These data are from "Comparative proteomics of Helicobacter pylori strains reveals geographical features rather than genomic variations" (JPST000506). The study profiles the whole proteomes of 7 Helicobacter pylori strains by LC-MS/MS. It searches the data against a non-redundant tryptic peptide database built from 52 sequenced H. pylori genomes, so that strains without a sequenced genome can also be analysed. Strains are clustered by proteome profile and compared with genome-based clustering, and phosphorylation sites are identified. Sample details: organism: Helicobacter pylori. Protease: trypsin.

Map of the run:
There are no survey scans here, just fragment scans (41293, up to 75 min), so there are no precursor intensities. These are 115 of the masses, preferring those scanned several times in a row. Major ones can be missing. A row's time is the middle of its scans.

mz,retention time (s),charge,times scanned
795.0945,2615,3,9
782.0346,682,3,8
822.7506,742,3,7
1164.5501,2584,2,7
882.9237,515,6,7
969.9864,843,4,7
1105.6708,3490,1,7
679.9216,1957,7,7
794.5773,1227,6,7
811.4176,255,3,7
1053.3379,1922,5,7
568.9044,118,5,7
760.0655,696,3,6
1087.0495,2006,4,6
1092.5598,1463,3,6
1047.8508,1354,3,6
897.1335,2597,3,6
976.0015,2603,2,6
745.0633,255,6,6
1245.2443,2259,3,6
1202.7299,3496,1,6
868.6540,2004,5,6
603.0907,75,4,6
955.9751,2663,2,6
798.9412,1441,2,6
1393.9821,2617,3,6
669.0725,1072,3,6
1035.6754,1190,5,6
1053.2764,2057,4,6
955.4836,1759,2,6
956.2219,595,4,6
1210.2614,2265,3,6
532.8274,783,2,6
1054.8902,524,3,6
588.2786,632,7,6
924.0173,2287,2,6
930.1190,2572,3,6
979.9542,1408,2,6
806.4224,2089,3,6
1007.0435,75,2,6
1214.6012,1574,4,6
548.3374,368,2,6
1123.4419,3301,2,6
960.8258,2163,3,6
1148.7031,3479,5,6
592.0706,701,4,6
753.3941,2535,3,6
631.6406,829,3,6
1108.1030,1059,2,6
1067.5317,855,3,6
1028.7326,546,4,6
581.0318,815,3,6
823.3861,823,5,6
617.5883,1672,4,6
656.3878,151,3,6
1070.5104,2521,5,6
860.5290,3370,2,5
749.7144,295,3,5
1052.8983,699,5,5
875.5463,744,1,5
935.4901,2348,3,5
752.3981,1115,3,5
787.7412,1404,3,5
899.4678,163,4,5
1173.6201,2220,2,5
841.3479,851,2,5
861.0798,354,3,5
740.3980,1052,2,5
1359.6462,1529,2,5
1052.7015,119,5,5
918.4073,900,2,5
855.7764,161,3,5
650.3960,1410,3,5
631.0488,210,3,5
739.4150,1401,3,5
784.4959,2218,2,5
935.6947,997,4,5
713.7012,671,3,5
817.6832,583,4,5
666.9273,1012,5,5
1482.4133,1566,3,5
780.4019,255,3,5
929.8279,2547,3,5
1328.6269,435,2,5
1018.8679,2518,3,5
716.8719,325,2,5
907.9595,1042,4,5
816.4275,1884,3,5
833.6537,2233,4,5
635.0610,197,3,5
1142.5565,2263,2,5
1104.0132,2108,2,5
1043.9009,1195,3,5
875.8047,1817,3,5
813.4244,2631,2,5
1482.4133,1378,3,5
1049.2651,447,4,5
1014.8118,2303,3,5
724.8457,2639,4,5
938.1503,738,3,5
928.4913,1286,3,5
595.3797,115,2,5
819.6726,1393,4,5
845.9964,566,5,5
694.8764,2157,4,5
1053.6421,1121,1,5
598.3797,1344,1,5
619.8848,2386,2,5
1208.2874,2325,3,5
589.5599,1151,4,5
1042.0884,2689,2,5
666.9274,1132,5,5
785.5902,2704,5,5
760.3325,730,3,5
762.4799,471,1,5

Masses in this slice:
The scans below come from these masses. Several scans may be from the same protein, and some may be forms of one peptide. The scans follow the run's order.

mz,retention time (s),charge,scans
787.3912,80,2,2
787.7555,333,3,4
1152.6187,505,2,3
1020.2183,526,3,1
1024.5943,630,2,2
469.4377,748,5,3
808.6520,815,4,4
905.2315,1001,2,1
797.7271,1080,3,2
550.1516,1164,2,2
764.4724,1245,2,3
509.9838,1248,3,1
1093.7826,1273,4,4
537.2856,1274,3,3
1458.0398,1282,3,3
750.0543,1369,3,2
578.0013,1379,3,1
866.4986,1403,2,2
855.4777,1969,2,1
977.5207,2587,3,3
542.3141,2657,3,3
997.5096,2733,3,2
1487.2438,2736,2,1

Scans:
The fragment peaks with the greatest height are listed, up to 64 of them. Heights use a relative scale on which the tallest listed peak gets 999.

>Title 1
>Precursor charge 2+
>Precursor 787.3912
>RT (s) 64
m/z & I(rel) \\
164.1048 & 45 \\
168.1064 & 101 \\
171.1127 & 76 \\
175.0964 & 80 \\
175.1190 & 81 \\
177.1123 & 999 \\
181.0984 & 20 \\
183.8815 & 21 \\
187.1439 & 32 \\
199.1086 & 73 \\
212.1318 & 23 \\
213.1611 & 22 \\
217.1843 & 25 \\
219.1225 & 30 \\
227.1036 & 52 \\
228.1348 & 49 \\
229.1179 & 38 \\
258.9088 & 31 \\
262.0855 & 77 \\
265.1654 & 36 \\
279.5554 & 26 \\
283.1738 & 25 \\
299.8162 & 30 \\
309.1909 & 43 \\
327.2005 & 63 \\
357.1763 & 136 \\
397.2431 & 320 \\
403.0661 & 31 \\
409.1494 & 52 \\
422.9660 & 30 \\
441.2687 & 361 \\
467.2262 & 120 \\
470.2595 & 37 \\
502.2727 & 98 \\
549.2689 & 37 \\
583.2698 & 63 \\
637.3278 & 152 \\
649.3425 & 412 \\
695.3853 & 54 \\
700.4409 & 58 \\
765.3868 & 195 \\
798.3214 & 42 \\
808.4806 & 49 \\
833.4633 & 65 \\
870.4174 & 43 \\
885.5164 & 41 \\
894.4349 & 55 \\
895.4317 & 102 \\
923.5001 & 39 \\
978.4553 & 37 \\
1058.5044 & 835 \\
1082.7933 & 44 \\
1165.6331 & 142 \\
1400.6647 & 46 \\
Marked peaks: y_1 +R = 175.12, y_5 = 695.39, y_6 +L = 808.48, y_7 +D = 923.50, y_9 +LE = 1165.63, b_2 +M(+15.99)N = 262.09, b_3 +F = 409.15
Ranked matches:
#1 M(+15.99)NFLEDLFYPLR | 0.90
From: Coenzyme A biosynthesis bifunctional protein CoaBC (coaBC, O25512)

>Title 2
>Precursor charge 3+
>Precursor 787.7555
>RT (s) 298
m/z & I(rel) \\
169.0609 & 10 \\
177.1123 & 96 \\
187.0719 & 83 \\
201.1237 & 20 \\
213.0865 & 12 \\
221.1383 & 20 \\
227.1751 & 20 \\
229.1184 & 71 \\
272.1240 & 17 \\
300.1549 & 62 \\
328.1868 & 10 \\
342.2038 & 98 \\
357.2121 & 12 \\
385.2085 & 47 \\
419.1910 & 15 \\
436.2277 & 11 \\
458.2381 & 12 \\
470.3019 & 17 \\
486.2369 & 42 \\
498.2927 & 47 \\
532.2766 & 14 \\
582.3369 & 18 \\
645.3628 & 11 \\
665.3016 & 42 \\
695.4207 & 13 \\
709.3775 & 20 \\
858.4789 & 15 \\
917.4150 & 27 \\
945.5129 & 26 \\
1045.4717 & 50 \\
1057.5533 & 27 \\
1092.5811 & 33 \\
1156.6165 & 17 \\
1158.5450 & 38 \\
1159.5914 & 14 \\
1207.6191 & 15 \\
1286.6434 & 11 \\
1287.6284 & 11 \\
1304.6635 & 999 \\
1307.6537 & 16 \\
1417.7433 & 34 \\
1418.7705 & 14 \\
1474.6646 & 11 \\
Marked peaks: y_4 = 582.34, y_5 +L = 695.42, y_6 +Y = 858.48, y_7 +S = 945.51, y_8 +F = 1092.58, y_9 +D = 1207.62, y_10 +P = 1304.66, y_11 +I = 1417.74, y_11++ = 709.38, b_2 +EG = 187.07, b_3 +L = 300.15, y_10-H2O = 1286.64, y_10-NH3 = 1287.63, b_2-H2O = 169.06, b_5-H2O = 486.24, internal DI-CO = 201.12, internal PD = 213.09, internal IL = 227.18, internal DI = 229.12, internal GVD = 272.12, internal VDI = 328.19, internal DIL = 342.20, internal GVDI = 385.21, internal FGVD = 419.19, internal LH(+57.02)Q = 436.23
Ranked matches:
#1 EGLFGVDILIPDFSYLH(+57.02)QIK | 0.70
From: Ribonuclease J (rnj, P56185), if the peptide is right

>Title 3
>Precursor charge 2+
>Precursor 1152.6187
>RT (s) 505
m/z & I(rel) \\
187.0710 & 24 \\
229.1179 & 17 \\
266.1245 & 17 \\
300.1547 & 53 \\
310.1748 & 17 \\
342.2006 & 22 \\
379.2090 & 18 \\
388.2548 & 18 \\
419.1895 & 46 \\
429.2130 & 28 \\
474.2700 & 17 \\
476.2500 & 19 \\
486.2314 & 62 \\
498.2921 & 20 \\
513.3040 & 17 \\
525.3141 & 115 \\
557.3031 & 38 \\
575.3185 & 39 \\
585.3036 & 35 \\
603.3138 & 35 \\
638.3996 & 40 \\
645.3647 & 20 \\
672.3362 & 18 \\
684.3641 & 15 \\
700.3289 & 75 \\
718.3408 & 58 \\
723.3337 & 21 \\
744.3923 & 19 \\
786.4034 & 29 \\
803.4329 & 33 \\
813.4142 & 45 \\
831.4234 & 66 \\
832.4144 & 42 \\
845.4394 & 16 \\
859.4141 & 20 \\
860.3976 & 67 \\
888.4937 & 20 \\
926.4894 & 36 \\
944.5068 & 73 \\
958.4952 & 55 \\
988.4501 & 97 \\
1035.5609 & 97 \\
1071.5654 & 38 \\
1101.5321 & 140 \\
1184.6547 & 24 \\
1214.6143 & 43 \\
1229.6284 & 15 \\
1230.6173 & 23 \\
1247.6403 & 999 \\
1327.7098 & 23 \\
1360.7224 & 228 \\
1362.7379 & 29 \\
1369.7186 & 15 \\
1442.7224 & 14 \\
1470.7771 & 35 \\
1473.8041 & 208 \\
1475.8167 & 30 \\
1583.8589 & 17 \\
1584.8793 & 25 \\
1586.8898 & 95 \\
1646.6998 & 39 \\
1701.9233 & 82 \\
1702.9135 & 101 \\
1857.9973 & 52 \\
Marked peaks: y_3 +QIK = 388.25, y_4 +H = 525.31, y_5 +L = 638.40, y_7 +SY = 888.49, y_8 +F = 1035.56, y_10 +PD = 1247.64, y_11 +I = 1360.72, y_12 +L = 1473.80, y_13 +I = 1586.89, y_14 +D = 1701.92, y_16 +GV = 1858.00, b_2 +EG = 187.07, b_3 +L = 300.15, b_6 +FGV = 603.31, b_7 +D = 718.34, b_8 +I = 831.42, b_9 +L = 944.51, y_10-H2O = 1229.63, y_10-NH3 = 1230.62, b_4-H2O = 429.21, b_5-H2O = 486.23, b_6-H2O = 585.30, b_7-H2O = 700.33, b_8-H2O = 813.41, b_9-H2O = 926.49, a_6 = 575.32, a_8 = 803.43, internal DI = 229.12, internal HQ = 266.12, internal DIL = 342.20, internal LHQ = 379.21, internal FGVD = 419.19, internal PDFSYL = 723.33, y_14 isotope = 1702.91
Ranked matches:
#1 EGLFGVDILIPDFSYLHQIK | 0.99
From: Ribonuclease J (rnj, P56185)

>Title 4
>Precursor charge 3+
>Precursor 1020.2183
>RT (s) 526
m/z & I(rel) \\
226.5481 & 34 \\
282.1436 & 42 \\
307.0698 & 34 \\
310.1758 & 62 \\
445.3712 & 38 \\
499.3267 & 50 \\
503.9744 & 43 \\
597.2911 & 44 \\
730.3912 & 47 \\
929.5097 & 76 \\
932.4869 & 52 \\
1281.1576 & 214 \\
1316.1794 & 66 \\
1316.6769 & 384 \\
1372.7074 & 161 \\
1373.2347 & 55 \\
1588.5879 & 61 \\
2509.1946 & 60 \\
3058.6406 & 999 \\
Marked peaks: y_2 +YK = 310.18, y_6 = 730.39, y_12 = 1372.71, y_23++ = 1316.18, b_5 = 499.33, b_23-H2O++ = 1281.16, p = 3058.64
Ranked matches:
#1 KSVLASLLTFLNRNEC(+57.02)NIVGVSYLGYK | 0.60
From: Penta-phosphate guanosine-3'-pyrophosphohydrolase (B0X69_05920, A0A4Y4WU36), if the peptide is right

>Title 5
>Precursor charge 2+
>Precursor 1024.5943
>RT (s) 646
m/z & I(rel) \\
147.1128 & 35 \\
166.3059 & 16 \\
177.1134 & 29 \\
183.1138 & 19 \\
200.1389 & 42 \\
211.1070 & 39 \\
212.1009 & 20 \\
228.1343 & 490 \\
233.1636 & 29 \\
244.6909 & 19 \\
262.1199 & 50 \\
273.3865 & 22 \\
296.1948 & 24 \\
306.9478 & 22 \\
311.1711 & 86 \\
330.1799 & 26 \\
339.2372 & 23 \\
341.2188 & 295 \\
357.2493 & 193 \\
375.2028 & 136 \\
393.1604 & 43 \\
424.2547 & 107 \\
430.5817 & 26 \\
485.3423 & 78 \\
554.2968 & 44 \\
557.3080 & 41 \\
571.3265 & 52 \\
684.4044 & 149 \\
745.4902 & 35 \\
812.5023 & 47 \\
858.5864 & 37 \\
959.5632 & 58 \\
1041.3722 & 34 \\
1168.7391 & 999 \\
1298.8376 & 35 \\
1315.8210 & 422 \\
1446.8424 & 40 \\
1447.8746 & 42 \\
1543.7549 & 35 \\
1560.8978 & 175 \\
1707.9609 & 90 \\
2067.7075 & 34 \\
Marked peaks: y_1 +K = 147.11, y_3 +PL = 357.25, y_4 +K = 485.34, y_6 +FL = 745.49, y_7 +I = 858.59, y_10 +PNV = 1168.74, y_11 +F = 1315.82, y_12 +M = 1446.84, y_13 +N = 1560.90, y_14 +F = 1707.96, b_2 +IN = 228.13, b_3 +L = 341.22, y_3-H2O = 339.24, b_2-NH3 = 211.11, a_2 = 200.14, internal PN = 212.10, internal FN = 262.12, internal PNV = 311.17, internal NLF = 375.20, internal FNM = 393.16, internal PNVI = 424.25, internal PNVIF = 571.33, internal PNVIFL = 684.40
Ranked matches:
#1 INLFNMFPNVIFLKPLK | 0.65
#2 INLFNMFPNVIFIKPLK | 0.35
From: DUF1523 domain-containing protein (C2R72_00290, A0A2T6VYL2)

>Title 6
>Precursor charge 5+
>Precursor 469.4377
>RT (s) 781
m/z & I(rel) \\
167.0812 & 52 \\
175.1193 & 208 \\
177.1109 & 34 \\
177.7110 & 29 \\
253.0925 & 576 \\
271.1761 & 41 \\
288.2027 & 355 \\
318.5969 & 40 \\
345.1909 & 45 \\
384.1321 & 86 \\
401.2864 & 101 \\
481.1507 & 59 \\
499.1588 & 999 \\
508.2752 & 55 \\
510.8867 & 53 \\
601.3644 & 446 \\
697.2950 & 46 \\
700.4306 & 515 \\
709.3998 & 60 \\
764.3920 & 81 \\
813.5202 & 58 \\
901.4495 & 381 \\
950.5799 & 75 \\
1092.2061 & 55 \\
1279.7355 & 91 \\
Marked peaks: y_1 +R = 175.12, y_2 +I = 288.20, y_3 +I = 401.29, y_5 +AE = 601.36, y_6 +V = 700.43, y_7 +L = 813.52, y_8 +H = 950.58, y_11 +SLE = 1279.74, b_2 +DH = 253.09, b_3 +M = 384.13, b_4 +D = 499.16, b_12++ = 697.30, b_13+++ +H = 510.89, y_2-NH3 = 271.18, b_4-H2O = 481.15
Ranked matches:
#1 DHMDMPSLHSLEHLVAEIIR | 0.99
From: S-ribosylhomocysteine lyase (luxS, O24931)

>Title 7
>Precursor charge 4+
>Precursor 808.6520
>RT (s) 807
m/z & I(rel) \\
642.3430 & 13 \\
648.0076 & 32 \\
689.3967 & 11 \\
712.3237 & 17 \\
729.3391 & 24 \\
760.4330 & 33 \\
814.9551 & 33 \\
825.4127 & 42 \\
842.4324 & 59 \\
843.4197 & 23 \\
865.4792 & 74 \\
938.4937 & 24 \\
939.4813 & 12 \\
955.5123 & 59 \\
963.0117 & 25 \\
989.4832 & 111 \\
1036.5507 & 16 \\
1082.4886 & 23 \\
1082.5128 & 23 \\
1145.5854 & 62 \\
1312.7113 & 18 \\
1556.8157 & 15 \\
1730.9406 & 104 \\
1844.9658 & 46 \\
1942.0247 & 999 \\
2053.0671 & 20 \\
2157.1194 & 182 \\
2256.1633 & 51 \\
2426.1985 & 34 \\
Marked peaks: y_8 = 989.48, y_11 +PLI = 1312.71, y_13 +PF = 1556.82, b_10 = 1082.49, b_13++ +FLD = 729.34
Ranked matches:
#1 DM(+15.99)HIVVGENAFLDFAPFPLIPFENAHFK | 0.60
From: Urease accessory protein UreH (ureH, Q9ZMZ8), if the peptide is right

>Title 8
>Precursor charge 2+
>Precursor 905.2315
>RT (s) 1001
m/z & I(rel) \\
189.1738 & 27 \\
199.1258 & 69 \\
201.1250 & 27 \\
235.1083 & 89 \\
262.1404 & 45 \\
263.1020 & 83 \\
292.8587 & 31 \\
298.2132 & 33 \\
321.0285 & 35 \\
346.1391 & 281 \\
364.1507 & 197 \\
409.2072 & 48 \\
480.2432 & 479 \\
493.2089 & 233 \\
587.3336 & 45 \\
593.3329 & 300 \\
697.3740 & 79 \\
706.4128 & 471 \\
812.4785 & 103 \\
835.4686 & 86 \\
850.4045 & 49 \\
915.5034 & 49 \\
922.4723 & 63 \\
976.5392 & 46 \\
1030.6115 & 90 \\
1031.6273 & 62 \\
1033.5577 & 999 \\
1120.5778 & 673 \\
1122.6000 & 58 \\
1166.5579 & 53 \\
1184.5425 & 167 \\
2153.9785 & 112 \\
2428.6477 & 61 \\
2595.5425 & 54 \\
Marked peaks: -
Ranked matches: unidentified

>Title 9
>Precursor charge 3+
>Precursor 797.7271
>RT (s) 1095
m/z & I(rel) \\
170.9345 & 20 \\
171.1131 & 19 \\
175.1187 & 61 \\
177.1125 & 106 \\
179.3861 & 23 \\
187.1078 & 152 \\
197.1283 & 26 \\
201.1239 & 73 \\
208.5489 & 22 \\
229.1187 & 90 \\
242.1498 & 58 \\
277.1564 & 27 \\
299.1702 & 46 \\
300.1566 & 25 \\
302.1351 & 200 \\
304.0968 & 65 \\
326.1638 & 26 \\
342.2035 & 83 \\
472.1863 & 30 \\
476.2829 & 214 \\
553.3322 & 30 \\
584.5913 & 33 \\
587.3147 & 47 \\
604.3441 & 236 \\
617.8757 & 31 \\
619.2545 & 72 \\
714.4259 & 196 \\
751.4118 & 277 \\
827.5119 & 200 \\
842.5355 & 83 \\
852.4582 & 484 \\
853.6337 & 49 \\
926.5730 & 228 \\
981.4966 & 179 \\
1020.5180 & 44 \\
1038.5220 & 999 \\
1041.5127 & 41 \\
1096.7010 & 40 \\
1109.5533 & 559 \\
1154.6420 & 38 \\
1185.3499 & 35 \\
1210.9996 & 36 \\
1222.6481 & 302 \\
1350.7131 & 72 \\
Marked peaks: y_1 +R = 175.12, y_4 +STL = 476.28, y_5 +Q = 604.34, y_6 +F = 751.41, y_7 +T = 852.46, y_8 +E = 981.50, y_9 +G = 1038.52, y_10 +A = 1109.55, y_11 +L = 1222.65, y_12 +Q = 1350.71, b_2 +SV = 187.11, b_3 +D = 302.14, y_5-NH3 = 587.31, y_9-H2O = 1020.52, b_5-H2O = 472.19, b_6-H2O = 619.25, internal GI = 171.11, internal IQ = 242.15, internal GIQ = 299.17, internal DMG = 304.10
Ranked matches:
#1 SVDMGFFSGIQLAGETFQSTLR | 0.99
From: Adhesin (alpA, A0PAR8)

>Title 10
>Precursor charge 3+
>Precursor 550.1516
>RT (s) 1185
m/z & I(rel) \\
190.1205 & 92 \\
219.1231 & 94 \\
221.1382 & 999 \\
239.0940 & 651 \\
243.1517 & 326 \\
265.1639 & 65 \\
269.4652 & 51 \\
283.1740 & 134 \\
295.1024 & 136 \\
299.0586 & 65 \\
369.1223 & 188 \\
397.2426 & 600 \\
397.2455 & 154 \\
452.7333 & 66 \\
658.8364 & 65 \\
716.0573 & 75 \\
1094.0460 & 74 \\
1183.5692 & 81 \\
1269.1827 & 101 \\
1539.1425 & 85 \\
Marked peaks: -
Ranked matches: none found

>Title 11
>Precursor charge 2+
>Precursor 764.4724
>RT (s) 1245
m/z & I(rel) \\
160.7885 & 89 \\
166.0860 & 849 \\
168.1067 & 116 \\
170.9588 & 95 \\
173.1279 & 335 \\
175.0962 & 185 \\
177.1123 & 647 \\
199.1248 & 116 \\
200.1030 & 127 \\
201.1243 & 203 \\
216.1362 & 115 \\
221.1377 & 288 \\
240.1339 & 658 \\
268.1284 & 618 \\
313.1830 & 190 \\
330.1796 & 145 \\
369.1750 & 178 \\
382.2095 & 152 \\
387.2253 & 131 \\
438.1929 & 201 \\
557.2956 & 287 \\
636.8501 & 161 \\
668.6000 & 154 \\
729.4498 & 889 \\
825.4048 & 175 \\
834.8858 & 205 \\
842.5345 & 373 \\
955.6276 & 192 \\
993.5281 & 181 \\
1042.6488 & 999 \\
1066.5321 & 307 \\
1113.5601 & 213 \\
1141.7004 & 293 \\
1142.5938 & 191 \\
Marked peaks: y_7 = 729.45, y_8 +I = 842.53, y_9 +L = 955.63, y_10 +S = 1042.65, y_11 +V = 1141.70, b_4 = 387.23
Ranked matches:
#1 TTALVSLIGAIDLLK | 0.90
From: Amino acid ABC transporter permease (RGC63_01610, A0AAW9KR38)

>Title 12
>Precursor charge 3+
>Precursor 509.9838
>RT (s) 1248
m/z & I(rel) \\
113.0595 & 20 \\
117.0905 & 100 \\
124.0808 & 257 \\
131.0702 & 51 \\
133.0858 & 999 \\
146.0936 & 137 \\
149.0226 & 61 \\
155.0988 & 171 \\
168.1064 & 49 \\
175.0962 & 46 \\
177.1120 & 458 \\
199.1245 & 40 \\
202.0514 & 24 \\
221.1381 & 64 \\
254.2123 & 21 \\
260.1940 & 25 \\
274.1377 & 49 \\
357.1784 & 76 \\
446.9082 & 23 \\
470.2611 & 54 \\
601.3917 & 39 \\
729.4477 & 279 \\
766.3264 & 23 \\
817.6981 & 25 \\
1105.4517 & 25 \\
Marked peaks: y_2 +LK = 260.19, y_5 +IDL = 601.39, y_7 +GA = 729.45, b_3 +TTA = 274.14
Ranked matches:
#1 TTALVSLIGAIDLLK | 0.90
From: Amino acid ABC transporter permease (RGC63_01610, A0AAW9KR38)

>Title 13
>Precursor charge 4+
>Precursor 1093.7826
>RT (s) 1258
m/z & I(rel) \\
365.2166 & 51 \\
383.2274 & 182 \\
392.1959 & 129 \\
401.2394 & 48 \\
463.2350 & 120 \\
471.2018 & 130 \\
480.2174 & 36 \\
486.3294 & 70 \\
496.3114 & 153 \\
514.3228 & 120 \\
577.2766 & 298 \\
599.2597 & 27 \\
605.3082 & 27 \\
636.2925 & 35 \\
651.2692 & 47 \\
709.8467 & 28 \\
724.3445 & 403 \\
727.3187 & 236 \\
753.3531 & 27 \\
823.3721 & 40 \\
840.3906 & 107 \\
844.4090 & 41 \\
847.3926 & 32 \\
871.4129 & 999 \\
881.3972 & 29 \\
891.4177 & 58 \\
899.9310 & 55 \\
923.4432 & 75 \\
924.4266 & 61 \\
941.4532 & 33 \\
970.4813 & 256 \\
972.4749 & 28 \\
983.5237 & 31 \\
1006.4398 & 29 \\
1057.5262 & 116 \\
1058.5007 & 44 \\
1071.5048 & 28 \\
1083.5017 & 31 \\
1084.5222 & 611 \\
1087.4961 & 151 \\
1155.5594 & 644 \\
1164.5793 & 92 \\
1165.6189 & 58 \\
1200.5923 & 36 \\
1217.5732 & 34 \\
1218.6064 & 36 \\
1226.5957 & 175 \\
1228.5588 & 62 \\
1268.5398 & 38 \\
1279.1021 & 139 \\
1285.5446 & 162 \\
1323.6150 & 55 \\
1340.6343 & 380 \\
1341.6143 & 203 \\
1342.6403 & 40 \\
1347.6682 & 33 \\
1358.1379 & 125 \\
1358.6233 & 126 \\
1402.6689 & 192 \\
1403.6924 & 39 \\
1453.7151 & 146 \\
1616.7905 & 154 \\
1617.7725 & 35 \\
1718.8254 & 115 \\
Marked peaks: y_3 +MNK = 392.20, y_4 +A = 463.24, y_5 +N = 577.28, y_6 +F = 724.34, y_7 +F = 871.41, y_8 +V = 970.48, y_9 +N = 1084.52, y_10 +A = 1155.56, y_11 +A = 1226.60, y_12 +N = 1340.63, y_13 +L = 1453.72, y_14 +Y = 1616.79, b_4 = 401.24, b_5 +I = 514.32, b_11 = 1164.58, y_12-NH3 = 1323.62, b_4-H2O = 383.23, b_5-H2O = 496.31, b_10-H2O = 983.52, a_5 = 486.33
Ranked matches:
#1 VLSTIGSQTNYGTNTNFPNM(+15.99)QQQLTYLNAANVFFNAMNK isolated at M+1 | 0.90
From: Adhesin (alpA, A0PAR8)

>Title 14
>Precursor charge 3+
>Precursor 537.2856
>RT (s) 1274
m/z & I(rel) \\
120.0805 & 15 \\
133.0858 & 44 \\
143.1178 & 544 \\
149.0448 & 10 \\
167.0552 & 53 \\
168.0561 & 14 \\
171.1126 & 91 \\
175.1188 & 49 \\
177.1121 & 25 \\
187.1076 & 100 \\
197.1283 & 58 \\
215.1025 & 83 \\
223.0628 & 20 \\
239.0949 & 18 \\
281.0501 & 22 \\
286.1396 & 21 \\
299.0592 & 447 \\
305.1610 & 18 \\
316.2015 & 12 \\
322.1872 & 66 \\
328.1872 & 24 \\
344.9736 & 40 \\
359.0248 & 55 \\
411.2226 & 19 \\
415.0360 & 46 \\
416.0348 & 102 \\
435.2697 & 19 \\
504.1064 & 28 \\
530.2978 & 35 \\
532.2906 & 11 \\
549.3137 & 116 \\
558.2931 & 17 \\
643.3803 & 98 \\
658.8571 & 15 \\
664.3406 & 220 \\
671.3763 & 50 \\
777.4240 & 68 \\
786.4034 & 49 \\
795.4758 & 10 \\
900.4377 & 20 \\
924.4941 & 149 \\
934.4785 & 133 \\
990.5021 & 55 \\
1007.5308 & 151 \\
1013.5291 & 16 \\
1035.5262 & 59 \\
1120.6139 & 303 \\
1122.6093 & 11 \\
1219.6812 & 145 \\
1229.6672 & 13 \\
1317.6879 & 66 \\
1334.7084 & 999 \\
Marked peaks: -
Ranked matches: not identified

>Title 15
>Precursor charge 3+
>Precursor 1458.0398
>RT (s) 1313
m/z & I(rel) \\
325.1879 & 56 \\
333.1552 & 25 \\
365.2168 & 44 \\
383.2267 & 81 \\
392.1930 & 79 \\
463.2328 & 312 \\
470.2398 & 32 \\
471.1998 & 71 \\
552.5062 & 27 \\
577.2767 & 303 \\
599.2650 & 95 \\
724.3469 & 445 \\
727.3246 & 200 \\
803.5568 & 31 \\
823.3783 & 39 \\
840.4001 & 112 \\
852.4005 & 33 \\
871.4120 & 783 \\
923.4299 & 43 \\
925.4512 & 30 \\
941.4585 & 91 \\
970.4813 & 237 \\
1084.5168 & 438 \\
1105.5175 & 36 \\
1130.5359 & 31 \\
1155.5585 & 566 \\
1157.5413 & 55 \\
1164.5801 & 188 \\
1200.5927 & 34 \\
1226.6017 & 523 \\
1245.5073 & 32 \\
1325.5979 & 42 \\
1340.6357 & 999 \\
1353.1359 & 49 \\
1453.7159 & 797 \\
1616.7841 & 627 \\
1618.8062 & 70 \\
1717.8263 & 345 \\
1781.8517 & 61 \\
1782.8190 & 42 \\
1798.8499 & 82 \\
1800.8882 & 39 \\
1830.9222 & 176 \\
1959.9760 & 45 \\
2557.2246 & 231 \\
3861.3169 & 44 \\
Marked peaks: y_3 +MNK = 392.19, y_4 +A = 463.23, y_5 +N = 577.28, y_6 +F = 724.35, y_7 +F = 871.41, y_8 +V = 970.48, y_9 +N = 1084.52, y_10 +A = 1155.56, y_11 +A = 1226.60, y_12 +N = 1340.64, y_13 +L = 1453.72, y_14 +Y = 1616.78, y_15 +T = 1717.83, y_16 +L = 1830.92, b_11 = 1164.58, b_17 = 1798.85, b_4-H2O = 383.23, b_17-NH3 = 1781.85, internal FNA = 333.16
Ranked matches:
#1 VLSTIGSQTNYGTNTNFPNM(+15.99)QQQLTYLNAANVFFNAMNK isolated at M+1 | 0.75
#2 ILSTIGSQTNYGTNTNFPNMQQQLTYLNAANVFFNAMNK isolated at M+3 | 0.05
From: Adhesin (alpA, A0PAR8), if the peptide is right

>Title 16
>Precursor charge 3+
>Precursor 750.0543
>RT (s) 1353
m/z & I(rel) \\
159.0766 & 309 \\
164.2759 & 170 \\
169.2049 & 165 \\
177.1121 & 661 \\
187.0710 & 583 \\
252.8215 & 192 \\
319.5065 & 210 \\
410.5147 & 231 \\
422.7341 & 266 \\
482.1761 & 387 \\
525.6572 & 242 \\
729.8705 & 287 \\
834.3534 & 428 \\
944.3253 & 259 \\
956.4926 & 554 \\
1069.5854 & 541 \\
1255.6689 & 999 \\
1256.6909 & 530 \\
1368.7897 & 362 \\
Marked peaks: y_8 = 956.49, y_9 +I = 1069.59, y_11 +SV = 1255.67, y_12 +L = 1368.79, b_2 +DA = 187.07, a_2 = 159.08
Ranked matches:
#1 DAVNYGM(+15.99)ILSVISC(+57.02)IQHLAK | 0.90
From: Type III pantothenate kinase (coaX, A0AAW9KCD4)

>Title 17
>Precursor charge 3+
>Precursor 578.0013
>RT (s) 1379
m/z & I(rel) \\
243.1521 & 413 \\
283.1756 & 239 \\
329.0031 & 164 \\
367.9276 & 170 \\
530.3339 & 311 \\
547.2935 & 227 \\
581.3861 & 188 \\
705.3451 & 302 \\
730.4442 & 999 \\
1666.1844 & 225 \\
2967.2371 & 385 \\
Marked peaks: y_5 = 530.33, y_7 +SL = 730.44, b_6 = 705.35, b_2-H2O = 243.15
Ranked matches:
#1 LFLSDEIALSLAQALK | 0.60
From: Uncharacterized protein (AM496_05495, A0A024C1A9), if the peptide is right

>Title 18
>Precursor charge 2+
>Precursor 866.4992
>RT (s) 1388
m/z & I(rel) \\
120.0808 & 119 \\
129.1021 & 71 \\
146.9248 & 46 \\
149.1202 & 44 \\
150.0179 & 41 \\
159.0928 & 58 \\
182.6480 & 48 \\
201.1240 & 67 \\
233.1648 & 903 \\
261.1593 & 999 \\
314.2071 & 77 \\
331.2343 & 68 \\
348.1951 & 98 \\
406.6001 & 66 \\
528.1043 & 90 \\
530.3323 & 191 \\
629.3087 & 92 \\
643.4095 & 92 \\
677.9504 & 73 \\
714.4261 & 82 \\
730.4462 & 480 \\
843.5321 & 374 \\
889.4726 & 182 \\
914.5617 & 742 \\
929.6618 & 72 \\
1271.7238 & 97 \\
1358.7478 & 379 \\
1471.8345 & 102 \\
Marked peaks: y_3 +ALK = 331.23, y_5 +AQ = 530.33, y_6 +L = 643.41, y_7 +S = 730.45, y_8 +L = 843.53, y_9 +A = 914.56, y_12 +EEV = 1271.72, y_13 +S = 1358.75, y_14 +L = 1471.83, b_2 +LF = 261.16, b_8 = 889.47, y_1-H2O = 129.10, y_3-NH3 = 314.21, a_2 = 233.16, internal LS = 201.12, imm(F) = 120.08
Ranked matches:
#1 LFLSEEVALSLAQALK | 0.85
#2 LFLSDEIALSLAQALK | 0.05

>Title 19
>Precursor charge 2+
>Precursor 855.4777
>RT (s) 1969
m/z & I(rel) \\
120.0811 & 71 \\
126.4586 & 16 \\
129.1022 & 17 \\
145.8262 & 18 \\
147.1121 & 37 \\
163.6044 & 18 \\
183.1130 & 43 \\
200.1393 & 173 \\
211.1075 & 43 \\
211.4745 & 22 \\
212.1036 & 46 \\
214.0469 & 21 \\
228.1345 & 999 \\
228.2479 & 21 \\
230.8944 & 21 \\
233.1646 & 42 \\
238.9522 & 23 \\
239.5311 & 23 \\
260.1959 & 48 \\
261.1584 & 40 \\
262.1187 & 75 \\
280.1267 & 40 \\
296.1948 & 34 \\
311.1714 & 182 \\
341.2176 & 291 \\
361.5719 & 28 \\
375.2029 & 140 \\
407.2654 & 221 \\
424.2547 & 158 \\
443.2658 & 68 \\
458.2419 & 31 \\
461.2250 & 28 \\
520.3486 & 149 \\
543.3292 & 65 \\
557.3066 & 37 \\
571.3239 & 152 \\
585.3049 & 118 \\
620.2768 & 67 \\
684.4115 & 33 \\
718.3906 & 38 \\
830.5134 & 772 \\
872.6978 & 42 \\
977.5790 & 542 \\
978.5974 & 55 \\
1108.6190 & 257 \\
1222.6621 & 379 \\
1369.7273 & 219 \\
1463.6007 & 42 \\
Marked peaks: y_1 +K = 147.11, y_2 +L = 260.20, y_3 +F = 407.27, y_4 +I = 520.35, y_7 +PNV = 830.51, y_8 +F = 977.58, y_9 +M = 1108.62, y_10 +N = 1222.66, y_11 +F = 1369.73, b_2 +IN = 228.13, b_3 +L = 341.22, y_1-H2O = 129.10, b_2-NH3 = 211.11, b_5-NH3 = 585.30, a_2 = 200.14, internal PN = 212.10, internal LF-CO = 233.16, internal LF = 261.16, internal FN = 262.12, internal PNV = 311.17, internal NLF = 375.20, internal PNVI = 424.25, internal FPNV = 458.24, internal PNVIF = 571.32, imm(F) = 120.08
Ranked matches:
#1 INLFNMFPNVIFLK | 0.65
#2 INLFNMFPNVIFIK | 0.35
From: DUF1523 domain-containing protein (C2R72_00290, A0A2T6VYL2)

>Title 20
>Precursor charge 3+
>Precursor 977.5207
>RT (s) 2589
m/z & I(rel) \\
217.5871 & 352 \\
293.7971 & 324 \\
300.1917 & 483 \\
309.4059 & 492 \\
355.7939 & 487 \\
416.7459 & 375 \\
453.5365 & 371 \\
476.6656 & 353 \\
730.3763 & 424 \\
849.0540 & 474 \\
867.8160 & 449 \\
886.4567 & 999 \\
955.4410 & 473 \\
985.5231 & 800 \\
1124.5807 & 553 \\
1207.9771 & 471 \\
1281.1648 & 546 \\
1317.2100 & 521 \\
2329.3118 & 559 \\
Marked peaks: y_6 = 730.38, y_8 +GV = 886.46, y_9 +V = 985.52, b_3 +SVL = 300.19
Ranked matches:
#1 SVLASLLTFLNRNEC(+57.02)NIVGVSYLGYK | 0.60
From: Penta-phosphate guanosine-3'-pyrophosphohydrolase (B0X69_05920, A0A4Y4WU36), if the peptide is right

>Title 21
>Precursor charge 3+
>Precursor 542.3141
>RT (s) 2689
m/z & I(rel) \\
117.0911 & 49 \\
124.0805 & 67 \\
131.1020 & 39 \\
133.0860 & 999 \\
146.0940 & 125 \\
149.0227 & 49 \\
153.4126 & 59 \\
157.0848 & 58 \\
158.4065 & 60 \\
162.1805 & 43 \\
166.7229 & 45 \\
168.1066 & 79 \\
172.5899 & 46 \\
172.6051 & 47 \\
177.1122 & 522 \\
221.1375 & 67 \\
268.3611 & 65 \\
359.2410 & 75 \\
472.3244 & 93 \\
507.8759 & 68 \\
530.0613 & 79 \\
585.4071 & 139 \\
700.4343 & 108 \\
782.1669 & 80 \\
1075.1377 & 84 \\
Marked peaks: y_3 +AIR = 359.24, y_4 +L = 472.32, y_5 +L = 585.41, y_6 +D = 700.43
Ranked matches:
#1 GAVNIDEILDLLAIR | 0.90
From: Penta-phosphate guanosine-3'-pyrophosphohydrolase (B0X69_05920, A0A4Y4WU36)

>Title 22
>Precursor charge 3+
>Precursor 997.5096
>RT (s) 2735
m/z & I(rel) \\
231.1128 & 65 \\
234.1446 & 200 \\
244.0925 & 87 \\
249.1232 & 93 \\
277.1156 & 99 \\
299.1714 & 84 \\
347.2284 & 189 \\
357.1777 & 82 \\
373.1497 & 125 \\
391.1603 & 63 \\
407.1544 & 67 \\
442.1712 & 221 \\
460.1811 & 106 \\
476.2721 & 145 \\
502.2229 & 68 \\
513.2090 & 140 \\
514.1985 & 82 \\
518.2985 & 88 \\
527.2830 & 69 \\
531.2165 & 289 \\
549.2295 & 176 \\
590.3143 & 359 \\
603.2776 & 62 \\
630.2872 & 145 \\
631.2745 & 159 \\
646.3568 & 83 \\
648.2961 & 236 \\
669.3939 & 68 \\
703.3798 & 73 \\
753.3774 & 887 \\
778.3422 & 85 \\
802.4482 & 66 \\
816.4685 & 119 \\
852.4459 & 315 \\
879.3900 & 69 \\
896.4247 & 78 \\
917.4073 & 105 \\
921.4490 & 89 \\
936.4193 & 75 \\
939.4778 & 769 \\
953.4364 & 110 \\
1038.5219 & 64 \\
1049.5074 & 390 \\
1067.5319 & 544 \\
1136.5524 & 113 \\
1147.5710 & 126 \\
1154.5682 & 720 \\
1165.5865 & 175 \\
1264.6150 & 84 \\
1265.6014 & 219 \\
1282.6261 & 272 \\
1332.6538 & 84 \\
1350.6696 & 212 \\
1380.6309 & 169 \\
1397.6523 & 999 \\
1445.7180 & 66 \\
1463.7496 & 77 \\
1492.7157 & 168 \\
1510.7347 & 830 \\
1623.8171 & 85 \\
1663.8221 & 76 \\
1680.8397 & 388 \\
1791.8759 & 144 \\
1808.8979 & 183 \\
Marked peaks: y_2 +SK = 234.14, y_3 +L = 347.23, y_4 +E = 476.27, b_2 +EF = 277.12, b_3 +N = 391.16, b_5 +SA = 549.23, b_6 +V = 648.30, b_9 +FTG = 953.44, b_11 +LV = 1165.59, b_13 +QG = 1350.67, b_14 +I = 1463.75, b_3-H2O = 373.15, b_4-H2O = 460.18, b_5-H2O = 531.22, b_6-H2O = 630.29, b_6-NH3 = 631.27, b_7-NH3 = 778.34, b_8-NH3 = 879.39, b_11-H2O = 1147.57, b_13-H2O = 1332.65, a_2 = 249.12, internal QGI = 299.17, internal IDQ = 357.18
Ranked matches:
#1 EFNSAVFTGLVQGIIDQSQ(+0.98)SVYKELSK isolated at M+2 | 0.35
#2 EFNSAVFTGLVQGIIDQ(+0.98)SQSVYKELSK isolated at M+2 | 0.30
#3 EFNSAVFTGLVQGIIDQSQSVYKELSK isolated at M+3 | 0.15
#4 EFNSAVFTGLVQGIIDQSQSVYNELTK isolated at M+3 | 0.10
From: a variant or close relative of Adhesin (alpA, A0PAR8), if the peptide is right

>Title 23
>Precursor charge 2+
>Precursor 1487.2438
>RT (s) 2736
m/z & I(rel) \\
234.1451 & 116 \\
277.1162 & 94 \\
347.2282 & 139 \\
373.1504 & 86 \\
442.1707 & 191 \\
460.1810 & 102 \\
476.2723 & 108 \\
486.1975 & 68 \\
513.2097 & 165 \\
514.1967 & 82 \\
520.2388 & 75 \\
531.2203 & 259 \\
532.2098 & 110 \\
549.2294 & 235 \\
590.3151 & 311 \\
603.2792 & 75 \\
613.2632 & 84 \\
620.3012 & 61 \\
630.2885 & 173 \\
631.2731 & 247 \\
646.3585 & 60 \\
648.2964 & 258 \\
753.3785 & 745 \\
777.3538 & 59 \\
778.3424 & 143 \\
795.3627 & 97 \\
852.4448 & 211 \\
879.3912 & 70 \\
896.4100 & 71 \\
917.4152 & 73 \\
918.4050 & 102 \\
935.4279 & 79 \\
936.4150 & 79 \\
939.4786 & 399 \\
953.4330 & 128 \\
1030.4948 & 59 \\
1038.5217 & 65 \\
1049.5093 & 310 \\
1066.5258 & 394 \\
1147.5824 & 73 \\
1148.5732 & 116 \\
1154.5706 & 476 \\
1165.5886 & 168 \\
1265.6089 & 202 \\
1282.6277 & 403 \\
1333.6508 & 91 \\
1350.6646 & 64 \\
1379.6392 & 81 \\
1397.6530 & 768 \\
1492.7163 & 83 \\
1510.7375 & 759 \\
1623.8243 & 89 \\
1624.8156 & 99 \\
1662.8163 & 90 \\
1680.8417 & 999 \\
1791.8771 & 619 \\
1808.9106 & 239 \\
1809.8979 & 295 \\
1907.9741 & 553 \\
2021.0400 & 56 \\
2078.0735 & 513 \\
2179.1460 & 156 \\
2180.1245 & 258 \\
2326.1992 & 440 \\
Marked peaks: y_2 +SK = 234.15, y_3 +L = 347.23, y_4 +E = 476.27, y_5 +N = 590.32, y_6 +Y = 753.38, y_7 +V = 852.44, y_8 +S = 939.48, y_10 +SQ = 1154.57, y_11 +Q = 1282.63, y_12 +D = 1397.65, y_13 +I = 1510.74, y_14 +I = 1623.82, y_15 +G = 1680.84, y_16 +Q = 1808.91, y_17 +V = 1907.97, y_18 +L = 2021.04, y_19 +G = 2078.07, y_20 +T = 2179.15, y_21 +F = 2326.20, b_2 +EF = 277.12, b_5 +NSA = 549.23, b_6 +V = 648.30, b_7 +F = 795.36, b_8 +T = 896.41, b_9 +G = 953.43, b_10 +L = 1066.53, b_11 +V = 1165.59, b_13 +QG = 1350.66, y_11-NH3 = 1265.61, y_12-H2O = 1379.64, y_13-H2O = 1492.72, y_15-H2O = 1662.82, y_16-NH3 = 1791.88, b_3-H2O = 373.15, b_4-H2O = 460.18, b_5-H2O = 531.22, b_5-NH3 = 532.21, b_6-H2O = 630.29, b_6-NH3 = 631.27, b_7-H2O = 777.35, b_7-NH3 = 778.34, b_8-NH3 = 879.39, b_9-H2O = 935.43, b_9-NH3 = 936.42, b_11-H2O = 1147.58, b_11-NH3 = 1148.57, b_13-NH3 = 1333.65, a_6 = 620.30, a_10 = 1038.52, internal YNEL = 520.24, y_14 isotope = 1624.82
Ranked matches:
#1 EFNSAVFTGLVQGIIDQSQSVYNELSK | 0.99
From: a variant or close relative of Adhesin (alpA, A0PAR8)

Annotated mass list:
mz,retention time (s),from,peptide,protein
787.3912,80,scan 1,M(+15.99)NFLEDLFYPLR,coaBC
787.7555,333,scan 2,EGLFGVDILIPDFSYLH(+57.02)QIK (uncertain),"rnj, if the peptide is right"
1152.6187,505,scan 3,EGLFGVDILIPDFSYLHQIK,rnj
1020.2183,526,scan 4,KSVLASLLTFLNRNEC(+57.02)NIVGVSYLGYK (uncertain),"Penta-phosphate guanosine-3'-pyrophosphohydrolase (A0A4Y4WU36), if the peptide is right"
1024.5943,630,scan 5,INLFNMFPNVIFLKPLK (I or L uncertain),DUF1523 domain-containing protein (A0A2T6VYL2)
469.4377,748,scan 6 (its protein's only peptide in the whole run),DHMDMPSLHSLEHLVAEIIR,luxS (rests on one peptide)
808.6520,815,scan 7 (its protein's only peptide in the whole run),DM(+15.99)HIVVGENAFLDFAPFPLIPFENAHFK (uncertain),"ureH, if the peptide is right (rests on one peptide)"
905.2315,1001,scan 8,no label,-
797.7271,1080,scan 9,SVDMGFFSGIQLAGETFQSTLR,alpA
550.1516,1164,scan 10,no label,-
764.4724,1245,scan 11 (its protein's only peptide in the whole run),TTALVSLIGAIDLLK,Amino acid ABC transporter permease (A0AAW9KR38) (rests on one peptide)
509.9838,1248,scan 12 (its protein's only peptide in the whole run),TTALVSLIGAIDLLK,Amino acid ABC transporter permease (A0AAW9KR38) (rests on one peptide)
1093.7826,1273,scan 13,VLSTIGSQTNYGTNTNFPNM(+15.99)QQQLTYLNAANVFFNAMNK isolated at M+1,alpA
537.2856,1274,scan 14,no label,-
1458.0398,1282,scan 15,VLSTIGSQTNYGTNTNFPNM(+15.99)QQQLTYLNAANVFFNAMNK isolated at M+1 (uncertain),"alpA, if the peptide is right"
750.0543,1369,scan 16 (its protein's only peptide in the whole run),DAVNYGM(+15.99)ILSVISC(+57.02)IQHLAK,coaX (rests on one peptide)
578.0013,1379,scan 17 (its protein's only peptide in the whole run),LFLSDEIALSLAQALK (uncertain),"Uncharacterized protein (A0A024C1A9), if the peptide is right (rests on one peptide)"
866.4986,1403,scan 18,LFLSEEVALSLAQALK,-
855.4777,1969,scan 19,INLFNMFPNVIFLK (I or L uncertain),DUF1523 domain-containing protein (A0A2T6VYL2)
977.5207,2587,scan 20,SVLASLLTFLNRNEC(+57.02)NIVGVSYLGYK (uncertain),"Penta-phosphate guanosine-3'-pyrophosphohydrolase (A0A4Y4WU36), if the peptide is right"
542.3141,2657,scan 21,GAVNIDEILDLLAIR,Penta-phosphate guanosine-3'-pyrophosphohydrolase (A0A4Y4WU36)
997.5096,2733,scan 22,EFNSAVFTGLVQGIIDQSQ(+0.98)SVYKELSK isolated at M+2 (only a guess),"a variant or close relative of alpA, if the peptide is right"
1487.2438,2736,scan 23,EFNSAVFTGLVQGIIDQSQSVYNELSK,a variant or close relative of alpA

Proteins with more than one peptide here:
- Scans 5 and 19: 2 peptides of DUF1523 domain-containing protein (C2R72_00290, A0A2T6VYL2). These scans cover residues 123-139 of its 177 residues.
- Scans 9, 13 and 23: 3 peptides of Adhesin (alpA, A0PAR8) or of its close relatives. Scans 15 and 22 may belong here too.